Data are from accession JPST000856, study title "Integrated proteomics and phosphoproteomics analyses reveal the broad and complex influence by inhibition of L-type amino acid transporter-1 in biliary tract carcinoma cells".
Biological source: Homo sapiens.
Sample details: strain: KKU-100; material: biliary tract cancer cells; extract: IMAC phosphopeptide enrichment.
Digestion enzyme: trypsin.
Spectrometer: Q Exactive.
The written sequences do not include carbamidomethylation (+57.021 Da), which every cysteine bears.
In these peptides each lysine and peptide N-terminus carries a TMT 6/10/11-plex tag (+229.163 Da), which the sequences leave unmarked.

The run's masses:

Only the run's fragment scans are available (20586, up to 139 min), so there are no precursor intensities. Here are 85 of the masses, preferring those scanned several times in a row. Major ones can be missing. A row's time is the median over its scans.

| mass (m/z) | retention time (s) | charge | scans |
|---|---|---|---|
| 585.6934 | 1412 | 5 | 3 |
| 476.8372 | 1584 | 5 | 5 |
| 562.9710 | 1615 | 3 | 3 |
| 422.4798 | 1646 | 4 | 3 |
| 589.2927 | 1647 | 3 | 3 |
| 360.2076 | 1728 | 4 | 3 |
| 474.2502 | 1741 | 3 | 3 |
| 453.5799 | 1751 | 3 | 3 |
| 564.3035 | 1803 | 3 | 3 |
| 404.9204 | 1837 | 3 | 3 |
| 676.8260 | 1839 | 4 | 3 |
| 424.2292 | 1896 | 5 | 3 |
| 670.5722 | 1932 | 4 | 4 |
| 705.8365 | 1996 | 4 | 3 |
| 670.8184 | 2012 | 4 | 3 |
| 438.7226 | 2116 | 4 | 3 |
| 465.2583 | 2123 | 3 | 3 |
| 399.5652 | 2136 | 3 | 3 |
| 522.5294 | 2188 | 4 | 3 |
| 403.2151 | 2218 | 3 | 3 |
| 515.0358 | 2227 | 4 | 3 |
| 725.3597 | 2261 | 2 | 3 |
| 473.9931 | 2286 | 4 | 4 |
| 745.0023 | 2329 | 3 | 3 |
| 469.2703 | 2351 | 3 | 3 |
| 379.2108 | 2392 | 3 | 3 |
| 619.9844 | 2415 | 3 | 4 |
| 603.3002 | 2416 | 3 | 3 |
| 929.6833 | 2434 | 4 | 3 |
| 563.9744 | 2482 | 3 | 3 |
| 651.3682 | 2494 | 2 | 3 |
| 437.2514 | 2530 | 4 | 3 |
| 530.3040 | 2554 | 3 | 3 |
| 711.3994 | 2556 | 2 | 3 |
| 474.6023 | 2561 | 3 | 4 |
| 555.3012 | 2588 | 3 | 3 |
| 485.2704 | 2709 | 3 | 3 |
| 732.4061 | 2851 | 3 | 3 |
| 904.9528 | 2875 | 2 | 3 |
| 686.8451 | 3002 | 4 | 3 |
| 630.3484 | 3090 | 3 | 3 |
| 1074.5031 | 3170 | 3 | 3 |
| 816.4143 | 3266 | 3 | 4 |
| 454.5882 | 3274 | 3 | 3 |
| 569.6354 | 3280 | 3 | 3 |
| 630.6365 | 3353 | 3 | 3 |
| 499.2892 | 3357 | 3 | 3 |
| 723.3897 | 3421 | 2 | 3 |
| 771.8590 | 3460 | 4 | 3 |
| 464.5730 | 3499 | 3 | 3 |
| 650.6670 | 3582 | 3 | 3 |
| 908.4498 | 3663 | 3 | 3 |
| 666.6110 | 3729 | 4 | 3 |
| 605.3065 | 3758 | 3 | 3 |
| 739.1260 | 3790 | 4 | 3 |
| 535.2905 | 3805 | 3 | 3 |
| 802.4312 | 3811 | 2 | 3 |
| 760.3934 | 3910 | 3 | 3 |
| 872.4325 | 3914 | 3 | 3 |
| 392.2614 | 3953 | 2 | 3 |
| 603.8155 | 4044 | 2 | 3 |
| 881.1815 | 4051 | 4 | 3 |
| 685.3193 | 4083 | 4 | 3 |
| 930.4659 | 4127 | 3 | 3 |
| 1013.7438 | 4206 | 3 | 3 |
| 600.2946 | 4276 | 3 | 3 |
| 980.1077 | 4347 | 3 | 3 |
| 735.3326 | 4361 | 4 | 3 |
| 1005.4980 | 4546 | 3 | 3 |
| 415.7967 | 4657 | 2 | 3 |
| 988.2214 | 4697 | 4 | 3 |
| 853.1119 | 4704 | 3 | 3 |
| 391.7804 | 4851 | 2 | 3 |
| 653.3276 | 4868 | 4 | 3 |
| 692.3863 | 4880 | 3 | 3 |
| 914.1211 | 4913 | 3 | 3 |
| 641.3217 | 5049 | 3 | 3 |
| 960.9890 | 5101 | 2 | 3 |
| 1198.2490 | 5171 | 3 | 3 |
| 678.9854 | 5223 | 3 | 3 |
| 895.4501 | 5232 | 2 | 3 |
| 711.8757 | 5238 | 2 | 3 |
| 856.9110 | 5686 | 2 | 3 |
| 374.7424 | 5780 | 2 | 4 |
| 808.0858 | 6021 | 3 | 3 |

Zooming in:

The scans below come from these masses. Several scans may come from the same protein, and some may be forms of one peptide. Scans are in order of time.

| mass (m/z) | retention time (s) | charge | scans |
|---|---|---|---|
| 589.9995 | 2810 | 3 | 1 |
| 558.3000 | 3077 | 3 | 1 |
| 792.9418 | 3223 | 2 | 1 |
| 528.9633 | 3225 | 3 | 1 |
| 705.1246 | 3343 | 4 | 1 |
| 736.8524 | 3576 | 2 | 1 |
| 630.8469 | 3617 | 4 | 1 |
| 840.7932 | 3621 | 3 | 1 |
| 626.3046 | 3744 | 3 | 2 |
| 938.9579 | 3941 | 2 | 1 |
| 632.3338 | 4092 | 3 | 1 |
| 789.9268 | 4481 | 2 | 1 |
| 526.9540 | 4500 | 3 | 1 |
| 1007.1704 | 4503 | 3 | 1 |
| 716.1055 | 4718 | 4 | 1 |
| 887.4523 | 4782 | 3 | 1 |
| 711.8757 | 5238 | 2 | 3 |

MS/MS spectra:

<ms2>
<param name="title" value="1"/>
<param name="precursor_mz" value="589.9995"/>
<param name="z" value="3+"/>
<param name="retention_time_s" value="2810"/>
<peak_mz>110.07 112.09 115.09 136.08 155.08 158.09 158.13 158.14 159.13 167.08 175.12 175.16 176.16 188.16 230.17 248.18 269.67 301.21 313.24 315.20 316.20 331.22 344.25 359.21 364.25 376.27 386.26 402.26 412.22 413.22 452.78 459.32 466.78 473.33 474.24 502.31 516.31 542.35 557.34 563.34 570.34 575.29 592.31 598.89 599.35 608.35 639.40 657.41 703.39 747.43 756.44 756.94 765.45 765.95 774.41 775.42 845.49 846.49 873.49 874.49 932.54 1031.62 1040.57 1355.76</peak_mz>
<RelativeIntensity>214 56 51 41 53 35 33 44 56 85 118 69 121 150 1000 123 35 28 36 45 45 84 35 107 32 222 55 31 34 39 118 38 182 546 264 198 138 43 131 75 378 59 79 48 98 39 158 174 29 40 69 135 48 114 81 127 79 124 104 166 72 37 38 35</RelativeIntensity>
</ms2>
Fragment assignments:
| m/z | ion |
|---|---|
| 376.27 | y1 |
| 473.33 | y2 |
| 359.21 | b1 |
| 474.24 | b2 |
| 575.29 | b3 |
| 932.54 | b4 |
| 466.78 | b4^2 |
| 1031.62 | b5 |
| 516.31 | b5^2 |
| 542.35 | y3-H3PO4 |
| 639.40 | y4-H3PO4 |
| 598.89 | y7-H3PO4^2 |
| 599.35 | b7-H3PO4^2 |
| 331.22 | a1 |
| 557.34 | prec-H3PO4^3 |
| 230.17 | intact tag |
Peptide candidates:
  EDTKVPS[+79.9663]PK (confident)

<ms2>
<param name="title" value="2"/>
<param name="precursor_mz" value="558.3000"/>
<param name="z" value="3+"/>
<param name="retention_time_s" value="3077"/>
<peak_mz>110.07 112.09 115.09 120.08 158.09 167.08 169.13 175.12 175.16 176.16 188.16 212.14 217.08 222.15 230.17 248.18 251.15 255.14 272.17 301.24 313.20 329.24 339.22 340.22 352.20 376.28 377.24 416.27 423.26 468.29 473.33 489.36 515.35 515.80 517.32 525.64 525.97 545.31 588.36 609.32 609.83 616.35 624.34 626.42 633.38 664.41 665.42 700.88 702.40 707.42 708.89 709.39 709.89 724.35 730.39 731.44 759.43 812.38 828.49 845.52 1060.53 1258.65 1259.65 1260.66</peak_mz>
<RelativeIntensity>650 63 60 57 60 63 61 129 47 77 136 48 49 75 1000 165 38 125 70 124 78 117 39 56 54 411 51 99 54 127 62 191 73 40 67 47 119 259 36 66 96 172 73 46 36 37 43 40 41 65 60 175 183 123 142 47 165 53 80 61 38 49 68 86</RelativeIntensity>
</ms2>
Fragment assignments:
| m/z | ion |
|---|---|
| 376.28 | y1 |
| 340.22 | y3^2 |
| 329.24 | b1 |
| 416.27 | b2 |
| 545.31 | b3 |
| 616.35 | b4 |
| 730.39 | b5 |
| 515.35 | y2-NH3 |
| 845.52 | y5-H3PO4 |
| 423.26 | y5-H3PO4^2 |
| 515.80 | y7-H3PO4^2 |
| 301.24 | a1 |
| 517.32 | a3 |
| 588.36 | a4 |
| 702.40 | a5 |
| 525.64 | prec-H3PO4^3 |
| 112.09 | R-NH3 immonium |
| 120.08 | F immonium |
| 230.17 | intact tag |
Peptide candidates:
  VSEANPS[+79.9663]FRK (confident)

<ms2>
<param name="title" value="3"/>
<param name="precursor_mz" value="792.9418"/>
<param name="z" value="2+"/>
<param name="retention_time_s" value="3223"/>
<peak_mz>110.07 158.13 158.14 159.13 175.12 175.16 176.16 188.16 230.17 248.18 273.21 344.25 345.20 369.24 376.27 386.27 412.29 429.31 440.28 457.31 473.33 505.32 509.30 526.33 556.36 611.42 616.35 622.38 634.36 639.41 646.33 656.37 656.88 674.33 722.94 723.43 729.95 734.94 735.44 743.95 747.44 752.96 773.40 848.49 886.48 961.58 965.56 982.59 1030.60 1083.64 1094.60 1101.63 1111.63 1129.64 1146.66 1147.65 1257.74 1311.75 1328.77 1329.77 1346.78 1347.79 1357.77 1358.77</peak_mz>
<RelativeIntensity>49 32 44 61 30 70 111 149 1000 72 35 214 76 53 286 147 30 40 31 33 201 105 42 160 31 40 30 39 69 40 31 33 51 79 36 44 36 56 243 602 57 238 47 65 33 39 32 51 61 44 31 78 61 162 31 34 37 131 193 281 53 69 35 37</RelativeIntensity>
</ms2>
Fragment assignments:
| m/z | ion |
|---|---|
| 376.27 | y1 |
| 505.32 | y2 |
| 634.36 | y3 |
| 747.44 | y4 |
| 848.49 | y5 |
| 961.58 | y6 |
| 386.27 | b1 |
| 457.31 | b2 |
| 616.35 | y3-H2O |
| 1030.60 | y7-H3PO4 |
| 1101.63 | y8-H3PO4 |
| 440.28 | b2-NH3 |
| 526.33 | b3-H3PO4 |
| 639.41 | b4-H3PO4 |
| 982.59 | b7-H3PO4 |
| 1111.63 | b8-H3PO4 |
| 429.31 | a2 |
| 743.95 | prec-H3PO4^2 |
| 230.17 | intact tag |
Peptide candidates:
  RAS[+79.9663]LTLEEK (confident)

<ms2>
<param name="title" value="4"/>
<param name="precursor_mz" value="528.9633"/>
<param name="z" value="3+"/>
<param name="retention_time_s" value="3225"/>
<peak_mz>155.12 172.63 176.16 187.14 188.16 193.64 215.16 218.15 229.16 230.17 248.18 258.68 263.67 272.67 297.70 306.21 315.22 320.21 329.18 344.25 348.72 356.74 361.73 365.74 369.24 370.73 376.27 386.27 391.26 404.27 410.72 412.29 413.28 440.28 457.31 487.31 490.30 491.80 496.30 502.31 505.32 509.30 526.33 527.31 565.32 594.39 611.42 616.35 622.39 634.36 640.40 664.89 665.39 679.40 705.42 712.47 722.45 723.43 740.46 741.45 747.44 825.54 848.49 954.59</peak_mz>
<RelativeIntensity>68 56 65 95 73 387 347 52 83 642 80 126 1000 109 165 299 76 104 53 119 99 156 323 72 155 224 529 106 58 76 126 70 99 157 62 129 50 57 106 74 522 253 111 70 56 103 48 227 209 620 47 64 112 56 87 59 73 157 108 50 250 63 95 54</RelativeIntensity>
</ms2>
Same neutral mass as scan 3, in a different charge state and at about the same time. The peaks in common include that scan's b1, b2, y1, y2, y3, y4 and y5.
Fragment assignments:
| m/z | ion |
|---|---|
| 376.27 | y1 |
| 505.32 | y2 |
| 634.36 | y3 |
| 747.44 | y4 |
| 848.49 | y5 |
| 386.27 | b1 |
| 193.64 | b1^2 |
| 457.31 | b2 |
| 229.16 | b2^2 |
| 487.31 | y2-H2O |
| 616.35 | y3-H2O |
| 440.28 | b2-NH3 |
| 526.33 | b3-H3PO4 |
| 263.67 | b3-H3PO4^2 |
| 320.21 | b4-H3PO4^2 |
| 740.46 | b5-H3PO4 |
| 370.73 | b5-H3PO4^2 |
| 410.72 | b5-H2O^2 |
| 491.80 | b7-H3PO4^2 |
| 496.30 | prec-H3PO4^3 |
| 230.17 | intact tag |
Peptide candidates:
  RAS[+79.9663]LTLEEK (fairly confident)
  RASLT[+79.9663]LEEK (doubtful)

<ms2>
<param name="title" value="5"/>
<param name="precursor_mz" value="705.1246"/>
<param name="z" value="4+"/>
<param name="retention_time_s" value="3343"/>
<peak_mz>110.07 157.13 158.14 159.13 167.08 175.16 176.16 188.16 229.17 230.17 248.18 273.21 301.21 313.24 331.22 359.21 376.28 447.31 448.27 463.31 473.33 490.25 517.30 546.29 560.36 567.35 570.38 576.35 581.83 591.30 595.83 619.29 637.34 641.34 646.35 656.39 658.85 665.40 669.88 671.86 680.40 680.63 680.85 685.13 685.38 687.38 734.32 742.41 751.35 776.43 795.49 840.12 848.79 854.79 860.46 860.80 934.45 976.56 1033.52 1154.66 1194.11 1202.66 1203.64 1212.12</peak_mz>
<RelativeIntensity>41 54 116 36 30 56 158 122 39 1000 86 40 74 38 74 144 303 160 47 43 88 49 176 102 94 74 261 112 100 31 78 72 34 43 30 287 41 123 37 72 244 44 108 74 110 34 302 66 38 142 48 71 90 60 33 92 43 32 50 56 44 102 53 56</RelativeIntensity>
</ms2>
Fragment assignments:
| m/z | ion |
|---|---|
| 376.28 | y1 |
| 447.31 | y2 |
| 576.35 | y3 |
| 776.43 | y5 |
| 567.35 | y6^2 |
| 680.40 | y8^2 |
| 359.21 | b1 |
| 490.25 | b2 |
| 619.29 | b3 |
| 734.32 | b4 |
| 546.29 | b5^2 |
| 595.83 | b6^2 |
| 646.35 | b7^2 |
| 687.38 | y4-H2O |
| 637.34 | b7-H2O^2 |
| 331.22 | a1 |
| 591.30 | a3 |
| 680.63 | prec-H3PO4^4 |
| 230.17 | intact tag |
Peptide candidates:
  EMEDKVTS[+79.9663]PEKAEEAK (fairly confident)
  EMEDKVT[+79.9663]SPEKAEEAK (doubtful)

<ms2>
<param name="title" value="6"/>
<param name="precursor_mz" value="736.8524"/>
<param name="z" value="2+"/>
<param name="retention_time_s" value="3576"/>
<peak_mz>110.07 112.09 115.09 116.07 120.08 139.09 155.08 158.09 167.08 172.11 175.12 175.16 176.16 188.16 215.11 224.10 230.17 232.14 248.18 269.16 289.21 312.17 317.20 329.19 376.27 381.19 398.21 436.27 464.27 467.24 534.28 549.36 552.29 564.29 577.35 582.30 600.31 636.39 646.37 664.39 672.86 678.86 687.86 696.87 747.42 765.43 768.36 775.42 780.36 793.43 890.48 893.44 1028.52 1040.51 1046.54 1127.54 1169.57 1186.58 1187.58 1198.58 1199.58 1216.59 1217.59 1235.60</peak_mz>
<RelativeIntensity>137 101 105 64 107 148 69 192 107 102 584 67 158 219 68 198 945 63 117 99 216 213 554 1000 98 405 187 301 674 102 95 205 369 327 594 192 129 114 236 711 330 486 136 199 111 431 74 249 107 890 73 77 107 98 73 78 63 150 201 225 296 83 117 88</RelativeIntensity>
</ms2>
Fragment assignments:
| m/z | ion |
|---|---|
| 175.12 | y1 |
| 232.14 | y2 |
| 329.19 | y3 |
| 317.20 | b1 |
| 464.27 | b2 |
| 577.35 | b3 |
| 664.39 | b4 |
| 793.43 | b5 |
| 890.48 | b6 |
| 158.09 | y1-NH3 |
| 215.11 | y2-NH3 |
| 312.17 | y3-NH3 |
| 398.21 | y4-H3PO4 |
| 582.30 | y6-H3PO4 |
| 646.37 | b4-H2O |
| 775.42 | b5-H2O |
| 1046.54 | b8-H3PO4 |
| 289.21 | a1 |
| 436.27 | a2 |
| 549.36 | a3 |
| 636.39 | a4 |
| 765.43 | a5 |
| 687.86 | prec-H3PO4^2 |
| 155.08 | int. PG |
| 112.09 | R-NH3 immonium |
| 120.08 | F immonium |
| 230.17 | intact tag |
Peptide candidates:
  SFLSEPSS[+79.9663]PGR (fairly confident)
  SFLSEPS[+79.9663]SPGR (doubtful)

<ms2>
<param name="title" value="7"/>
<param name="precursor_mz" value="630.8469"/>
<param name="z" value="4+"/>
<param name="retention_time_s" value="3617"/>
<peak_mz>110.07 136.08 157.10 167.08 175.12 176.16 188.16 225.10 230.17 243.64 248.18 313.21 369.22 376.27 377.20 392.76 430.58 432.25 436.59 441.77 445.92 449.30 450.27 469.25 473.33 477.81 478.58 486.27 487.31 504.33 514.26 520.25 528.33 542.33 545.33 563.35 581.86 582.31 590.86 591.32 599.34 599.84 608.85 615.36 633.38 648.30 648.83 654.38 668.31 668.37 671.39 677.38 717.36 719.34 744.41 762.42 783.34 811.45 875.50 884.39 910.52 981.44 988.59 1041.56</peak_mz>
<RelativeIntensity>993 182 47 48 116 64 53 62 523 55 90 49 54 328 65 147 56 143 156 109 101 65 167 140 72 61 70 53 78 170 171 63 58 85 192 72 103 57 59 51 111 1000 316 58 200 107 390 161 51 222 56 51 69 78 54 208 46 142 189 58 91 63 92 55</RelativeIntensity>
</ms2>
Fragment assignments:
| m/z | ion |
|---|---|
| 376.27 | y1 |
| 504.33 | y2 |
| 633.38 | y3 |
| 762.42 | y4 |
| 875.50 | y5 |
| 988.59 | y6 |
| 591.32 | b6^2 |
| 648.83 | b7^2 |
| 717.36 | b8^2 |
| 478.58 | b8^3 |
| 487.31 | y2-NH3 |
| 615.36 | y3-H2O |
| 744.41 | y4-H2O |
| 392.76 | b3-H3PO4^2 |
| 449.30 | b4-H3PO4^2 |
| 477.81 | b5-H3PO4^2 |
| 542.33 | b6-H3PO4^2 |
| 582.31 | b6-H2O^2 |
| 599.84 | b7-H3PO4^2 |
| 668.37 | b8-H3PO4^2 |
| 110.07 | H immonium |
| 230.17 | intact tag |
Peptide candidates:
  KQS[+79.9663]LGEDHVILEEQK (confident)

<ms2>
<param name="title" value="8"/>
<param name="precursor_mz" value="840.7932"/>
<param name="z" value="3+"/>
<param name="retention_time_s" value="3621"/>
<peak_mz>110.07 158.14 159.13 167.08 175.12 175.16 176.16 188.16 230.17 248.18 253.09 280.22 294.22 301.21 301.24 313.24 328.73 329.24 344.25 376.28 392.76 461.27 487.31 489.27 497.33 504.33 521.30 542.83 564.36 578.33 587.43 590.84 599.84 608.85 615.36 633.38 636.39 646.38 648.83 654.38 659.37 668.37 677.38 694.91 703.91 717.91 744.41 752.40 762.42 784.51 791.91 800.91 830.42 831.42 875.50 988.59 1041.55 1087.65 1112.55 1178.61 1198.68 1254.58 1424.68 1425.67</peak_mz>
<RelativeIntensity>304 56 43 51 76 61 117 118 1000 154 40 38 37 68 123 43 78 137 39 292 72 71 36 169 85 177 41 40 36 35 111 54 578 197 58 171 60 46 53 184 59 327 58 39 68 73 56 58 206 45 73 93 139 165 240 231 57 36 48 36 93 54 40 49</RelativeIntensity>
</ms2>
The same neutral mass as scan 7, in a different charge state and at about the same time. Shared peaks include that scan's b7^2, y1, y2, y3, y4, y5 and y6.
Fragment assignments:
| m/z | ion |
|---|---|
| 376.28 | y1 |
| 504.33 | y2 |
| 633.38 | y3 |
| 762.42 | y4 |
| 875.50 | y5 |
| 988.59 | y6 |
| 1087.65 | y7 |
| 587.43 | b1 |
| 294.22 | b1^2 |
| 648.83 | b7^2 |
| 487.31 | y2-NH3 |
| 615.36 | y3-H2O |
| 744.41 | y4-H2O |
| 784.51 | b3-H3PO4 |
| 392.76 | b3-H3PO4^2 |
| 1198.68 | b7-H3PO4 |
| 599.84 | b7-H3PO4^2 |
| 668.37 | b8-H3PO4^2 |
| 717.91 | b9-H3PO4^2 |
| 253.09 | int. DH |
| 110.07 | H immonium |
| 230.17 | intact tag |
Peptide candidates:
  KQS[+79.9663]LGEDHVILEEQK (confident)

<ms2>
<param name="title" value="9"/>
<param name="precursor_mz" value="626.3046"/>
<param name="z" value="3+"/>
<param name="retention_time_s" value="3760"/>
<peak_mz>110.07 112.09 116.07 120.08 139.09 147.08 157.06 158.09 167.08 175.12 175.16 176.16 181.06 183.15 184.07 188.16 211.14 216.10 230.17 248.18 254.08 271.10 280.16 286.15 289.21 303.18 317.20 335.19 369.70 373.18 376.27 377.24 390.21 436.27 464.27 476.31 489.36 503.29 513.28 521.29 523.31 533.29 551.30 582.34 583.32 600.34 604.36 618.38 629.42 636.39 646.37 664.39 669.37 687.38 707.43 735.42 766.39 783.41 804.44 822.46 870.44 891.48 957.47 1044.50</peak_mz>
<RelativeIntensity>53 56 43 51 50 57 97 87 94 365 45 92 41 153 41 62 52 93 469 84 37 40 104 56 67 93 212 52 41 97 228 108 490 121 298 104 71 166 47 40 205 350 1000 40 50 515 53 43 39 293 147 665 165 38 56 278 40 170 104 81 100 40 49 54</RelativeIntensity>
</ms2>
Fragment assignments:
| m/z | ion |
|---|---|
| 175.12 | y1 |
| 303.18 | y2 |
| 390.21 | y3 |
| 503.29 | y4 |
| 600.34 | y5 |
| 317.20 | b1 |
| 464.27 | b2 |
| 551.30 | b3 |
| 664.39 | b4 |
| 735.42 | b5 |
| 822.46 | b6 |
| 158.09 | y1-NH3 |
| 286.15 | y2-NH3 |
| 373.18 | y3-NH3 |
| 582.34 | y5-H2O |
| 583.32 | y5-NH3 |
| 669.37 | y6-H3PO4 |
| 335.19 | y6-H3PO4^2 |
| 783.41 | y7-H3PO4 |
| 870.44 | y8-H3PO4 |
| 957.47 | y9-H3PO4 |
| 1044.50 | y10-H3PO4 |
| 533.29 | b3-H2O |
| 646.37 | b4-H2O |
| 804.44 | b6-H2O |
| 891.48 | b7-H2O |
| 289.21 | a1 |
| 436.27 | a2 |
| 523.31 | a3 |
| 636.39 | a4 |
| 707.43 | a5 |
| 183.15 | int. PI-CO |
| 211.14 | int. PI |
| 216.10 | int. SQ |
| 112.09 | R-NH3 immonium |
| 120.08 | F immonium |
| 230.17 | intact tag |
Peptide candidates:
  SFSLASSSNS[+79.9663]PISQR (confident)

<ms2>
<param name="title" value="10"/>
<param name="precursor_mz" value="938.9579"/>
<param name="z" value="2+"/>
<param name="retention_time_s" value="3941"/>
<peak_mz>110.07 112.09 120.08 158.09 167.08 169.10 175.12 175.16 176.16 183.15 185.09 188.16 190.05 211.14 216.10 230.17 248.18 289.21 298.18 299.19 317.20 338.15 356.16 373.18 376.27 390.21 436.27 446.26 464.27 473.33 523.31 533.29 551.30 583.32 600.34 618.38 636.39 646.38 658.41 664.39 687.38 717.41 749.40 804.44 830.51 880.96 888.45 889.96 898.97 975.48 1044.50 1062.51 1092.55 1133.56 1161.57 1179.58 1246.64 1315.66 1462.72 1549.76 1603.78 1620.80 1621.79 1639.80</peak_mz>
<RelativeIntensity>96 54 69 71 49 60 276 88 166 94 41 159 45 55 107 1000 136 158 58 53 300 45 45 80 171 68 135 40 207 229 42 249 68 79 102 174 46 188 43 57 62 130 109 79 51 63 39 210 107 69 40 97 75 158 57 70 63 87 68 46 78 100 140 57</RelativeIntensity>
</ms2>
The same neutral mass as scan 9, in a different charge state, but 3 min later. A modification may sit on another residue here, which would move the fragments between the two sites. The peaks in common include scan 9's b1, b2, y1, y3 and y5.
Fragment assignments:
| m/z | ion |
|---|---|
| 175.12 | y1 |
| 390.21 | y3 |
| 600.34 | y5 |
| 687.38 | y6 |
| 888.45 | y8 |
| 975.48 | y9 |
| 1062.51 | y10 |
| 1133.56 | y11 |
| 1246.64 | y12 |
| 317.20 | b1 |
| 464.27 | b2 |
| 158.09 | y1-NH3 |
| 373.18 | y3-NH3 |
| 583.32 | y5-NH3 |
| 1044.50 | y10-H2O |
| 1315.66 | y13-H3PO4 |
| 1462.72 | y14-H3PO4 |
| 446.26 | b2-H2O |
| 533.29 | b3-H3PO4 |
| 646.38 | b4-H3PO4 |
| 717.41 | b5-H3PO4 |
| 804.44 | b6-H3PO4 |
| 1092.55 | b9-H3PO4 |
| 1179.58 | b10-H3PO4 |
| 289.21 | a1 |
| 436.27 | a2 |
| 889.96 | prec-H3PO4^2 |
| 167.08 | int. SP-H2O |
| 183.15 | int. PI-CO |
| 185.09 | int. SP |
| 211.14 | int. PI |
| 216.10 | int. SQ |
| 298.18 | int. SPI |
| 112.09 | R-NH3 immonium |
| 120.08 | F immonium |
| 230.17 | intact tag |
Peptide candidates:
  SFS[+79.9663]LASSSNSPISQR (confident)

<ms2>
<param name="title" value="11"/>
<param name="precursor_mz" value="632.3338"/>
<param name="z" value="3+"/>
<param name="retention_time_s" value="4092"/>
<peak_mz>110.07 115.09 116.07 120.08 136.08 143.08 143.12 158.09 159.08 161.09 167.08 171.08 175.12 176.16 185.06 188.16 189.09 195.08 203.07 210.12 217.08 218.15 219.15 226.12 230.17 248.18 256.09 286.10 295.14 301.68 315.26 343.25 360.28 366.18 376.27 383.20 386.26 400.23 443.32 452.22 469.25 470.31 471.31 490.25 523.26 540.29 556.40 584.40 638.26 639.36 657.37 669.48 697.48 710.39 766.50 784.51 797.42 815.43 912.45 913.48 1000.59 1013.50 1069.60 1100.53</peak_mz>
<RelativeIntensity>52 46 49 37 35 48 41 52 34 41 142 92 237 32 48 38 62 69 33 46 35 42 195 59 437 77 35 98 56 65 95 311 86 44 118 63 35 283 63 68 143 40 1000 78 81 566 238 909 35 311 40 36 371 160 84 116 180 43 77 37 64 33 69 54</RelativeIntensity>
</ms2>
Fragment assignments:
| m/z | ion |
|---|---|
| 175.12 | y1 |
| 400.23 | y3 |
| 638.26 | y5 |
| 343.25 | b1 |
| 471.31 | b2 |
| 584.40 | b3 |
| 697.48 | b4 |
| 784.51 | b5 |
| 1000.59 | b7 |
| 158.09 | y1-NH3 |
| 383.20 | y3-NH3 |
| 469.25 | y4-H3PO4 |
| 540.29 | y5-H3PO4 |
| 639.36 | y6-H3PO4 |
| 710.39 | y7-H3PO4 |
| 797.42 | y8-H3PO4 |
| 912.45 | y9-H3PO4 |
| 1013.50 | y10-H3PO4 |
| 1100.53 | y11-H3PO4 |
| 766.50 | b5-H2O |
| 1069.60 | b8-H2O |
| 315.26 | a1 |
| 443.32 | a2 |
| 556.40 | a3 |
| 669.48 | a4 |
| 159.08 | int. SA |
| 161.09 | int. ST-CO |
| 171.08 | int. ST-H2O |
| 185.06 | int. DS-H2O |
| 189.09 | int. ST |
| 203.07 | int. DS |
| 217.08 | int. TD |
| 226.12 | int. PQ |
| 230.17 | intact tag |
Peptide candidates:
  IQIISTDSAVAS[+79.9663]PQR (confident)

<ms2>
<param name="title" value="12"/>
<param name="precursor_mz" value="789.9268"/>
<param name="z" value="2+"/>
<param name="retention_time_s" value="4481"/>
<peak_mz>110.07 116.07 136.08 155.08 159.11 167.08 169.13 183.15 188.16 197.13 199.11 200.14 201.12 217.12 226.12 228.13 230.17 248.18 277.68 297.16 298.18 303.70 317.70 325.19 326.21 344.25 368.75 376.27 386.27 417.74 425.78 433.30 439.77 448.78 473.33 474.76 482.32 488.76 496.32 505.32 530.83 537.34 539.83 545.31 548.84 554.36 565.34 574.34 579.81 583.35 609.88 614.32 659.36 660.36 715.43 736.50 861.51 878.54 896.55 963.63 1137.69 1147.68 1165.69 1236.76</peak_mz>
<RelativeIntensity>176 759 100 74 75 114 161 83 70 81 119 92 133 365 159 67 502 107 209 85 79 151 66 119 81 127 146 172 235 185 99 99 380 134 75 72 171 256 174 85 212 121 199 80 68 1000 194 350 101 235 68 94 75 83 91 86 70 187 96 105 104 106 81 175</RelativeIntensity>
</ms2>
Fragment assignments:
| m/z | ion |
|---|---|
| 116.07 | y1 |
| 217.12 | y2 |
| 386.27 | b1 |
| 488.76 | b6^2 |
| 545.31 | b7^2 |
| 199.11 | y2-H2O |
| 298.18 | y3-H2O |
| 554.36 | b3-H3PO4 |
| 878.54 | b6-H3PO4 |
| 439.77 | b6-H3PO4^2 |
| 496.32 | b7-H3PO4^2 |
| 539.83 | b8-H3PO4^2 |
| 579.81 | b8-H2O^2 |
| 1165.69 | b9-H3PO4 |
| 583.35 | b9-H3PO4^2 |
| 200.14 | int. LN-CO |
| 201.12 | int. LS |
| 228.13 | int. LN |
| 325.19 | int. PLN |
| 230.17 | intact tag |
Peptide candidates:
  RVS[+79.9663]PLNLSSVTP (confident)

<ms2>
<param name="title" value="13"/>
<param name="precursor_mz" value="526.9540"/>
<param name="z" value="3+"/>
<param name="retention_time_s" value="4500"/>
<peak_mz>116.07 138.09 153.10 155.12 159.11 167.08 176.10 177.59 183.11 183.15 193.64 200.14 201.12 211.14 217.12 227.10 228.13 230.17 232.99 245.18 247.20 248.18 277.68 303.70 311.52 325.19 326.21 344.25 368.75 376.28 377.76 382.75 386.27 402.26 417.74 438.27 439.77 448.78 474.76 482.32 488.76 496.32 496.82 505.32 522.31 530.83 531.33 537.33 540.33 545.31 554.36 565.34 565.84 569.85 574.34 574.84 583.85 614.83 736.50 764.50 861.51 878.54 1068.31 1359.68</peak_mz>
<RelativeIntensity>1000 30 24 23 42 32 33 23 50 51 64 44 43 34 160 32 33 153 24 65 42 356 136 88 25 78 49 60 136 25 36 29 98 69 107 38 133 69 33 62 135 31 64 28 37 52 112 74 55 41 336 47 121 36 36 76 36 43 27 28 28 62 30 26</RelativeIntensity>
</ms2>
The same neutral mass as scan 12, in a different charge state and at about the same time. Shared peaks include that scan's b1, b6^2, b7^2, y1 and y2.
Fragment assignments:
| m/z | ion |
|---|---|
| 116.07 | y1 |
| 217.12 | y2 |
| 386.27 | b1 |
| 193.64 | b1^2 |
| 488.76 | b6^2 |
| 545.31 | b7^2 |
| 554.36 | b3-H3PO4 |
| 277.68 | b3-H3PO4^2 |
| 326.21 | b4-H3PO4^2 |
| 764.50 | b5-H3PO4 |
| 382.75 | b5-H3PO4^2 |
| 878.54 | b6-H3PO4 |
| 439.77 | b6-H3PO4^2 |
| 496.32 | b7-H3PO4^2 |
| 183.11 | int. LS-H2O |
| 183.15 | int. PL-CO |
| 200.14 | int. LN-CO |
| 201.12 | int. LS |
| 211.14 | int. PL |
| 228.13 | int. LN |
| 325.19 | int. PLN |
| 438.27 | int. PLNL |
| 230.17 | intact tag |
Peptide candidates:
  RVS[+79.9663]PLNLSSVTP (confident)

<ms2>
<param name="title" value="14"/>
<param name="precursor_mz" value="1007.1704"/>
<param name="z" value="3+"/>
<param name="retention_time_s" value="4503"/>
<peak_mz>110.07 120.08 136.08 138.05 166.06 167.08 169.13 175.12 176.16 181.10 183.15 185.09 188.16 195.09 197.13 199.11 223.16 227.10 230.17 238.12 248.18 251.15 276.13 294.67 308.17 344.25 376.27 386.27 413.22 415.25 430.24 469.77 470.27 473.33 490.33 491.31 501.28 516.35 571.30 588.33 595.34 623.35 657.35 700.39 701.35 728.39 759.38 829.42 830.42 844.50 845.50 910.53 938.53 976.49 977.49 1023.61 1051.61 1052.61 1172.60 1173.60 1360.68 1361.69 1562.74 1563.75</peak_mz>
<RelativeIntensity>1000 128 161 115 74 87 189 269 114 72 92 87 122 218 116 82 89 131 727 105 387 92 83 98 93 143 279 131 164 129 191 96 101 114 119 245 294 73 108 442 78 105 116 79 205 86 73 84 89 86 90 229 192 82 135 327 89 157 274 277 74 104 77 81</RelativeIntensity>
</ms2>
Fragment assignments:
| m/z | ion |
|---|---|
| 175.12 | y1 |
| 430.24 | y4 |
| 501.28 | y5 |
| 701.35 | y7 |
| 829.42 | y8 |
| 976.49 | y9 |
| 1172.60 | y11 |
| 1360.68 | y13 |
| 1562.74 | y15 |
| 386.27 | b1 |
| 588.33 | b3 |
| 294.67 | b3^2 |
| 571.30 | b3-NH3 |
| 657.35 | b4-H3PO4 |
| 728.39 | b5-H3PO4 |
| 938.53 | b7-H3PO4 |
| 469.77 | b7-H3PO4^2 |
| 1051.61 | b8-H3PO4 |
| 623.35 | b10-H3PO4^2 |
| 167.08 | int. SP-H2O |
| 169.13 | int. PV-CO |
| 185.09 | int. SP |
| 195.09 | int. HG |
| 197.13 | int. PV |
| 223.16 | int. IH-CO |
| 251.15 | int. IH |
| 276.13 | int. FQ |
| 308.17 | int. IHG |
| 110.07 | H immonium |
| 120.08 | F immonium |
| 230.17 | intact tag |
| 470.27 | b7-H3PO4^2 13C |
| 830.42 | y8 13C |
| 977.49 | y9 13C |
| 1052.61 | b8-H3PO4 13C |
| 1173.60 | y11 13C |
| 1361.69 | y13 13C |
| 1563.75 | y15 13C |
Peptide candidates:
  RSN[+0.9840]S[+79.9663]APLIHGLSDTSPVFQAEAPSAR selected as M+1 (fairly confident)

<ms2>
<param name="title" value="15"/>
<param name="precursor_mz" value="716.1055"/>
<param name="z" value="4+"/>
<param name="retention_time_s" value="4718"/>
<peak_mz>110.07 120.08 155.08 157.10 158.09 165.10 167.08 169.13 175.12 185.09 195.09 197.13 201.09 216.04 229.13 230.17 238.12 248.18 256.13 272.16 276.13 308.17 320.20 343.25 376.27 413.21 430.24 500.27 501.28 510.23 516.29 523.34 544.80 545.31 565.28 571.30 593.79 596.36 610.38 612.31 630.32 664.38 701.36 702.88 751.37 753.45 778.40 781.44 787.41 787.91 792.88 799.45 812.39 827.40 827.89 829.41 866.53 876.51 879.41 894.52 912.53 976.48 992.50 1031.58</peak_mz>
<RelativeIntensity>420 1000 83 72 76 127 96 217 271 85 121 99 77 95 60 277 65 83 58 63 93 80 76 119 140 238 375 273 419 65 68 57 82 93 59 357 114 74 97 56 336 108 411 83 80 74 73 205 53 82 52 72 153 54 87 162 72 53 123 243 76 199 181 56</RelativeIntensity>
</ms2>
Fragment assignments:
| m/z | ion |
|---|---|
| 175.12 | y1 |
| 430.24 | y4 |
| 501.28 | y5 |
| 630.32 | y6 |
| 701.36 | y7 |
| 829.41 | y8 |
| 976.48 | y9 |
| 879.41 | b6 |
| 992.50 | b7 |
| 565.28 | b8^2 |
| 593.79 | b9^2 |
| 751.37 | b12^2 |
| 158.09 | y1-NH3 |
| 229.13 | y2-NH3 |
| 413.21 | y4-NH3 |
| 612.31 | y6-H2O |
| 812.39 | y8-NH3 |
| 500.27 | b3-H3PO4 |
| 571.30 | b4-H3PO4 |
| 781.44 | b6-H3PO4 |
| 894.52 | b7-H3PO4 |
| 1031.58 | b8-H3PO4 |
| 516.29 | b8-H3PO4^2 |
| 544.80 | b9-H3PO4^2 |
| 792.88 | b13-H2O^2 |
| 157.10 | int. SP-CO |
| 167.08 | int. SP-H2O |
| 169.13 | int. PV-CO |
| 185.09 | int. SP |
| 195.09 | int. HG |
| 197.13 | int. PV |
| 201.09 | int. AE |
| 238.12 | int. APS-H2O |
| 256.13 | int. APS |
| 276.13 | int. FQ |
| 308.17 | int. IHG |
| 110.07 | H immonium |
| 120.08 | F immonium |
| 230.17 | intact tag |
| 545.31 | b9-H3PO4^2 13C |
Peptide candidates:
  SNS[+79.9663]APLIHGLSDTSPVFQAEAPSAR (leaning)
  S[+79.9663]NSAPLIHGLSDTSPVFQAEAPSAR (doubtful)

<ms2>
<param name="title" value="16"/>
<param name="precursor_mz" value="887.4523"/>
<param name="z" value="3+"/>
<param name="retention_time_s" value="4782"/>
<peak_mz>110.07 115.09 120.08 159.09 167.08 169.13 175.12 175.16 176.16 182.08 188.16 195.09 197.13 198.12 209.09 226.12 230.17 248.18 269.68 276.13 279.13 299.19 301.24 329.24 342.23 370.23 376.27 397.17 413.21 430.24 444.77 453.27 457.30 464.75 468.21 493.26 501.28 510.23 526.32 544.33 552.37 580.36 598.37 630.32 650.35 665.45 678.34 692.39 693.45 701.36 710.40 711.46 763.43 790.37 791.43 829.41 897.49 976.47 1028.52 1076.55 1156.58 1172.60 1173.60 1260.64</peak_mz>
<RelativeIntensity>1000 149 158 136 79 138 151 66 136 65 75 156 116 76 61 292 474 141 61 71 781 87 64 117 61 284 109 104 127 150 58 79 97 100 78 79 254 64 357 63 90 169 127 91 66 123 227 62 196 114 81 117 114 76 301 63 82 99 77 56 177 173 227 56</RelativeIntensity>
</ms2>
Fragment assignments:
| m/z | ion |
|---|---|
| 175.12 | y1 |
| 430.24 | y4 |
| 501.28 | y5 |
| 630.32 | y6 |
| 701.36 | y7 |
| 829.41 | y8 |
| 1172.60 | y11 |
| 397.17 | b1 |
| 468.21 | b2 |
| 678.34 | b4 |
| 791.43 | b5 |
| 464.75 | b6^2 |
| 493.26 | b7^2 |
| 413.21 | y4-NH3 |
| 370.23 | b2-H3PO4 |
| 580.36 | b4-H3PO4 |
| 693.45 | b5-H3PO4 |
| 544.33 | b9-H3PO4^2 |
| 650.35 | a4 |
| 763.43 | a5 |
| 169.13 | int. PV-CO |
| 195.09 | int. HG |
| 197.13 | int. PV |
| 276.13 | int. FQ |
| 110.07 | H immonium |
| 120.08 | F immonium |
| 230.17 | intact tag |
| 1173.60 | y11 13C |
Peptide candidates:
  S[+79.9663]APLIHGLSDTSPVFQAEAPSAR (confident)

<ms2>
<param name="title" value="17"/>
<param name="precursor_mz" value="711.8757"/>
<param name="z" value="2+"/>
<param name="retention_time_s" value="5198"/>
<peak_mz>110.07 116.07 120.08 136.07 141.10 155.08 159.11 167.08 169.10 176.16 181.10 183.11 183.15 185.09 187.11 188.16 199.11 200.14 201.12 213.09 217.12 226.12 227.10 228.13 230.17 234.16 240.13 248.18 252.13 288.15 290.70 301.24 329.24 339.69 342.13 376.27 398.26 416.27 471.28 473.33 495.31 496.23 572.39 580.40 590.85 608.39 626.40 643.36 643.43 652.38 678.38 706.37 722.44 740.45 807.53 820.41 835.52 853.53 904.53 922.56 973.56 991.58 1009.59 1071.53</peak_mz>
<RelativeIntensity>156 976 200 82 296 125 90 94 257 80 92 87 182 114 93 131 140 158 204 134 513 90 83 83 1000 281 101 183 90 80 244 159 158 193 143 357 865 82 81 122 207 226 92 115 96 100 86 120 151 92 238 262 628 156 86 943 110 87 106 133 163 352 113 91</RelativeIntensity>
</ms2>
Fragment assignments:
| m/z | ion |
|---|---|
| 116.07 | y1 |
| 217.12 | y2 |
| 329.24 | b1 |
| 496.23 | b2 |
| 706.37 | b4 |
| 820.41 | b5 |
| 199.11 | y2-H2O |
| 398.26 | b2-H3PO4 |
| 495.31 | b3-H3PO4 |
| 608.39 | b4-H3PO4 |
| 722.44 | b5-H3PO4 |
| 835.52 | b6-H3PO4 |
| 922.56 | b7-H3PO4 |
| 1009.59 | b8-H3PO4 |
| 301.24 | a1 |
| 678.38 | a4 |
| 159.11 | int. SV-CO |
| 169.10 | int. SV-H2O |
| 183.11 | int. LS-H2O |
| 187.11 | int. SV |
| 200.14 | int. LN-CO |
| 201.12 | int. LS |
| 228.13 | int. LN |
| 288.15 | int. LSS |
| 230.17 | intact tag |
Peptide candidates:
  VS[+79.9663]PLNLSSVTP (confident)

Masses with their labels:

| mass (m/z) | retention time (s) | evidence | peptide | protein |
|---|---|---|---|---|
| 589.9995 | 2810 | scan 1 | EDTKVPS[+79.9663]PK | ZNF532 |
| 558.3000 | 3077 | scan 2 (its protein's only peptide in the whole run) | VSEANPS[+79.9663]FRK | PCDHB2 (or a close relative) (rests on one peptide) |
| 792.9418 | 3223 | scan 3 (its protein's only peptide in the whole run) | RAS[+79.9663]LTLEEK | SCYL2 (rests on one peptide) |
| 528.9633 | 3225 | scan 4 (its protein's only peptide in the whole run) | RAS[+79.9663]LTLEEK (site uncertain) | SCYL2 (rests on one peptide) |
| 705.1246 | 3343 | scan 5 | EMEDKVTS[+79.9663]PEKAEEAK (site uncertain) | ARPP19 |
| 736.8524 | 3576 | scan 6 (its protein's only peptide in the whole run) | SFLSEPSS[+79.9663]PGR (site uncertain) | VIRMA (rests on one peptide) |
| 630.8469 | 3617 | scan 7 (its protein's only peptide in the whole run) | KQS[+79.9663]LGEDHVILEEQK | RC3H2 (rests on one peptide) |
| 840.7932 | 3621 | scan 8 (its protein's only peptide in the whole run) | KQS[+79.9663]LGEDHVILEEQK | RC3H2 (rests on one peptide) |
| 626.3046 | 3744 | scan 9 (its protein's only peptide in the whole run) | SFSLASSSNS[+79.9663]PISQR | OSBPL11 (rests on one peptide) |
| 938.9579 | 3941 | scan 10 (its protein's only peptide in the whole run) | SFS[+79.9663]LASSSNSPISQR | OSBPL11 (rests on one peptide) |
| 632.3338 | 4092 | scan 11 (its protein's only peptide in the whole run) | IQIISTDSAVAS[+79.9663]PQR | NR2C2 (rests on one peptide) |
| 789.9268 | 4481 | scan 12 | RVS[+79.9663]PLNLSSVTP | CDC23 |
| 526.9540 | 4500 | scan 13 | RVS[+79.9663]PLNLSSVTP | CDC23 |
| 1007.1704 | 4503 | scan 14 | RSN[+0.9840]S[+79.9663]APLIHGLSDTSPVFQAEAPSAR selected as M+1 | PABIR1 |
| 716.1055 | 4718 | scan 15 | SNS[+79.9663]APLIHGLSDTSPVFQAEAPSAR (site uncertain) | PABIR1 |
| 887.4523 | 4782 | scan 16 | S[+79.9663]APLIHGLSDTSPVFQAEAPSAR | PABIR1 |
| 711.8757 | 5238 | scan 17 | VS[+79.9663]PLNLSSVTP | CDC23 |

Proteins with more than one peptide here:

- Scans 12, 13 and 17: 2 peptides of Cell division cycle protein 23 homolog (CDC23, Q9UJX2). These scans cover residues 586-597 of its 597 residues.
- Scans 14, 15 and 16: 3 peptides of PPP2R1A-PPP2R2A-interacting phosphatase regulator 1 (PABIR1, Q96E09). These scans cover residues 34-59 of its 287 residues.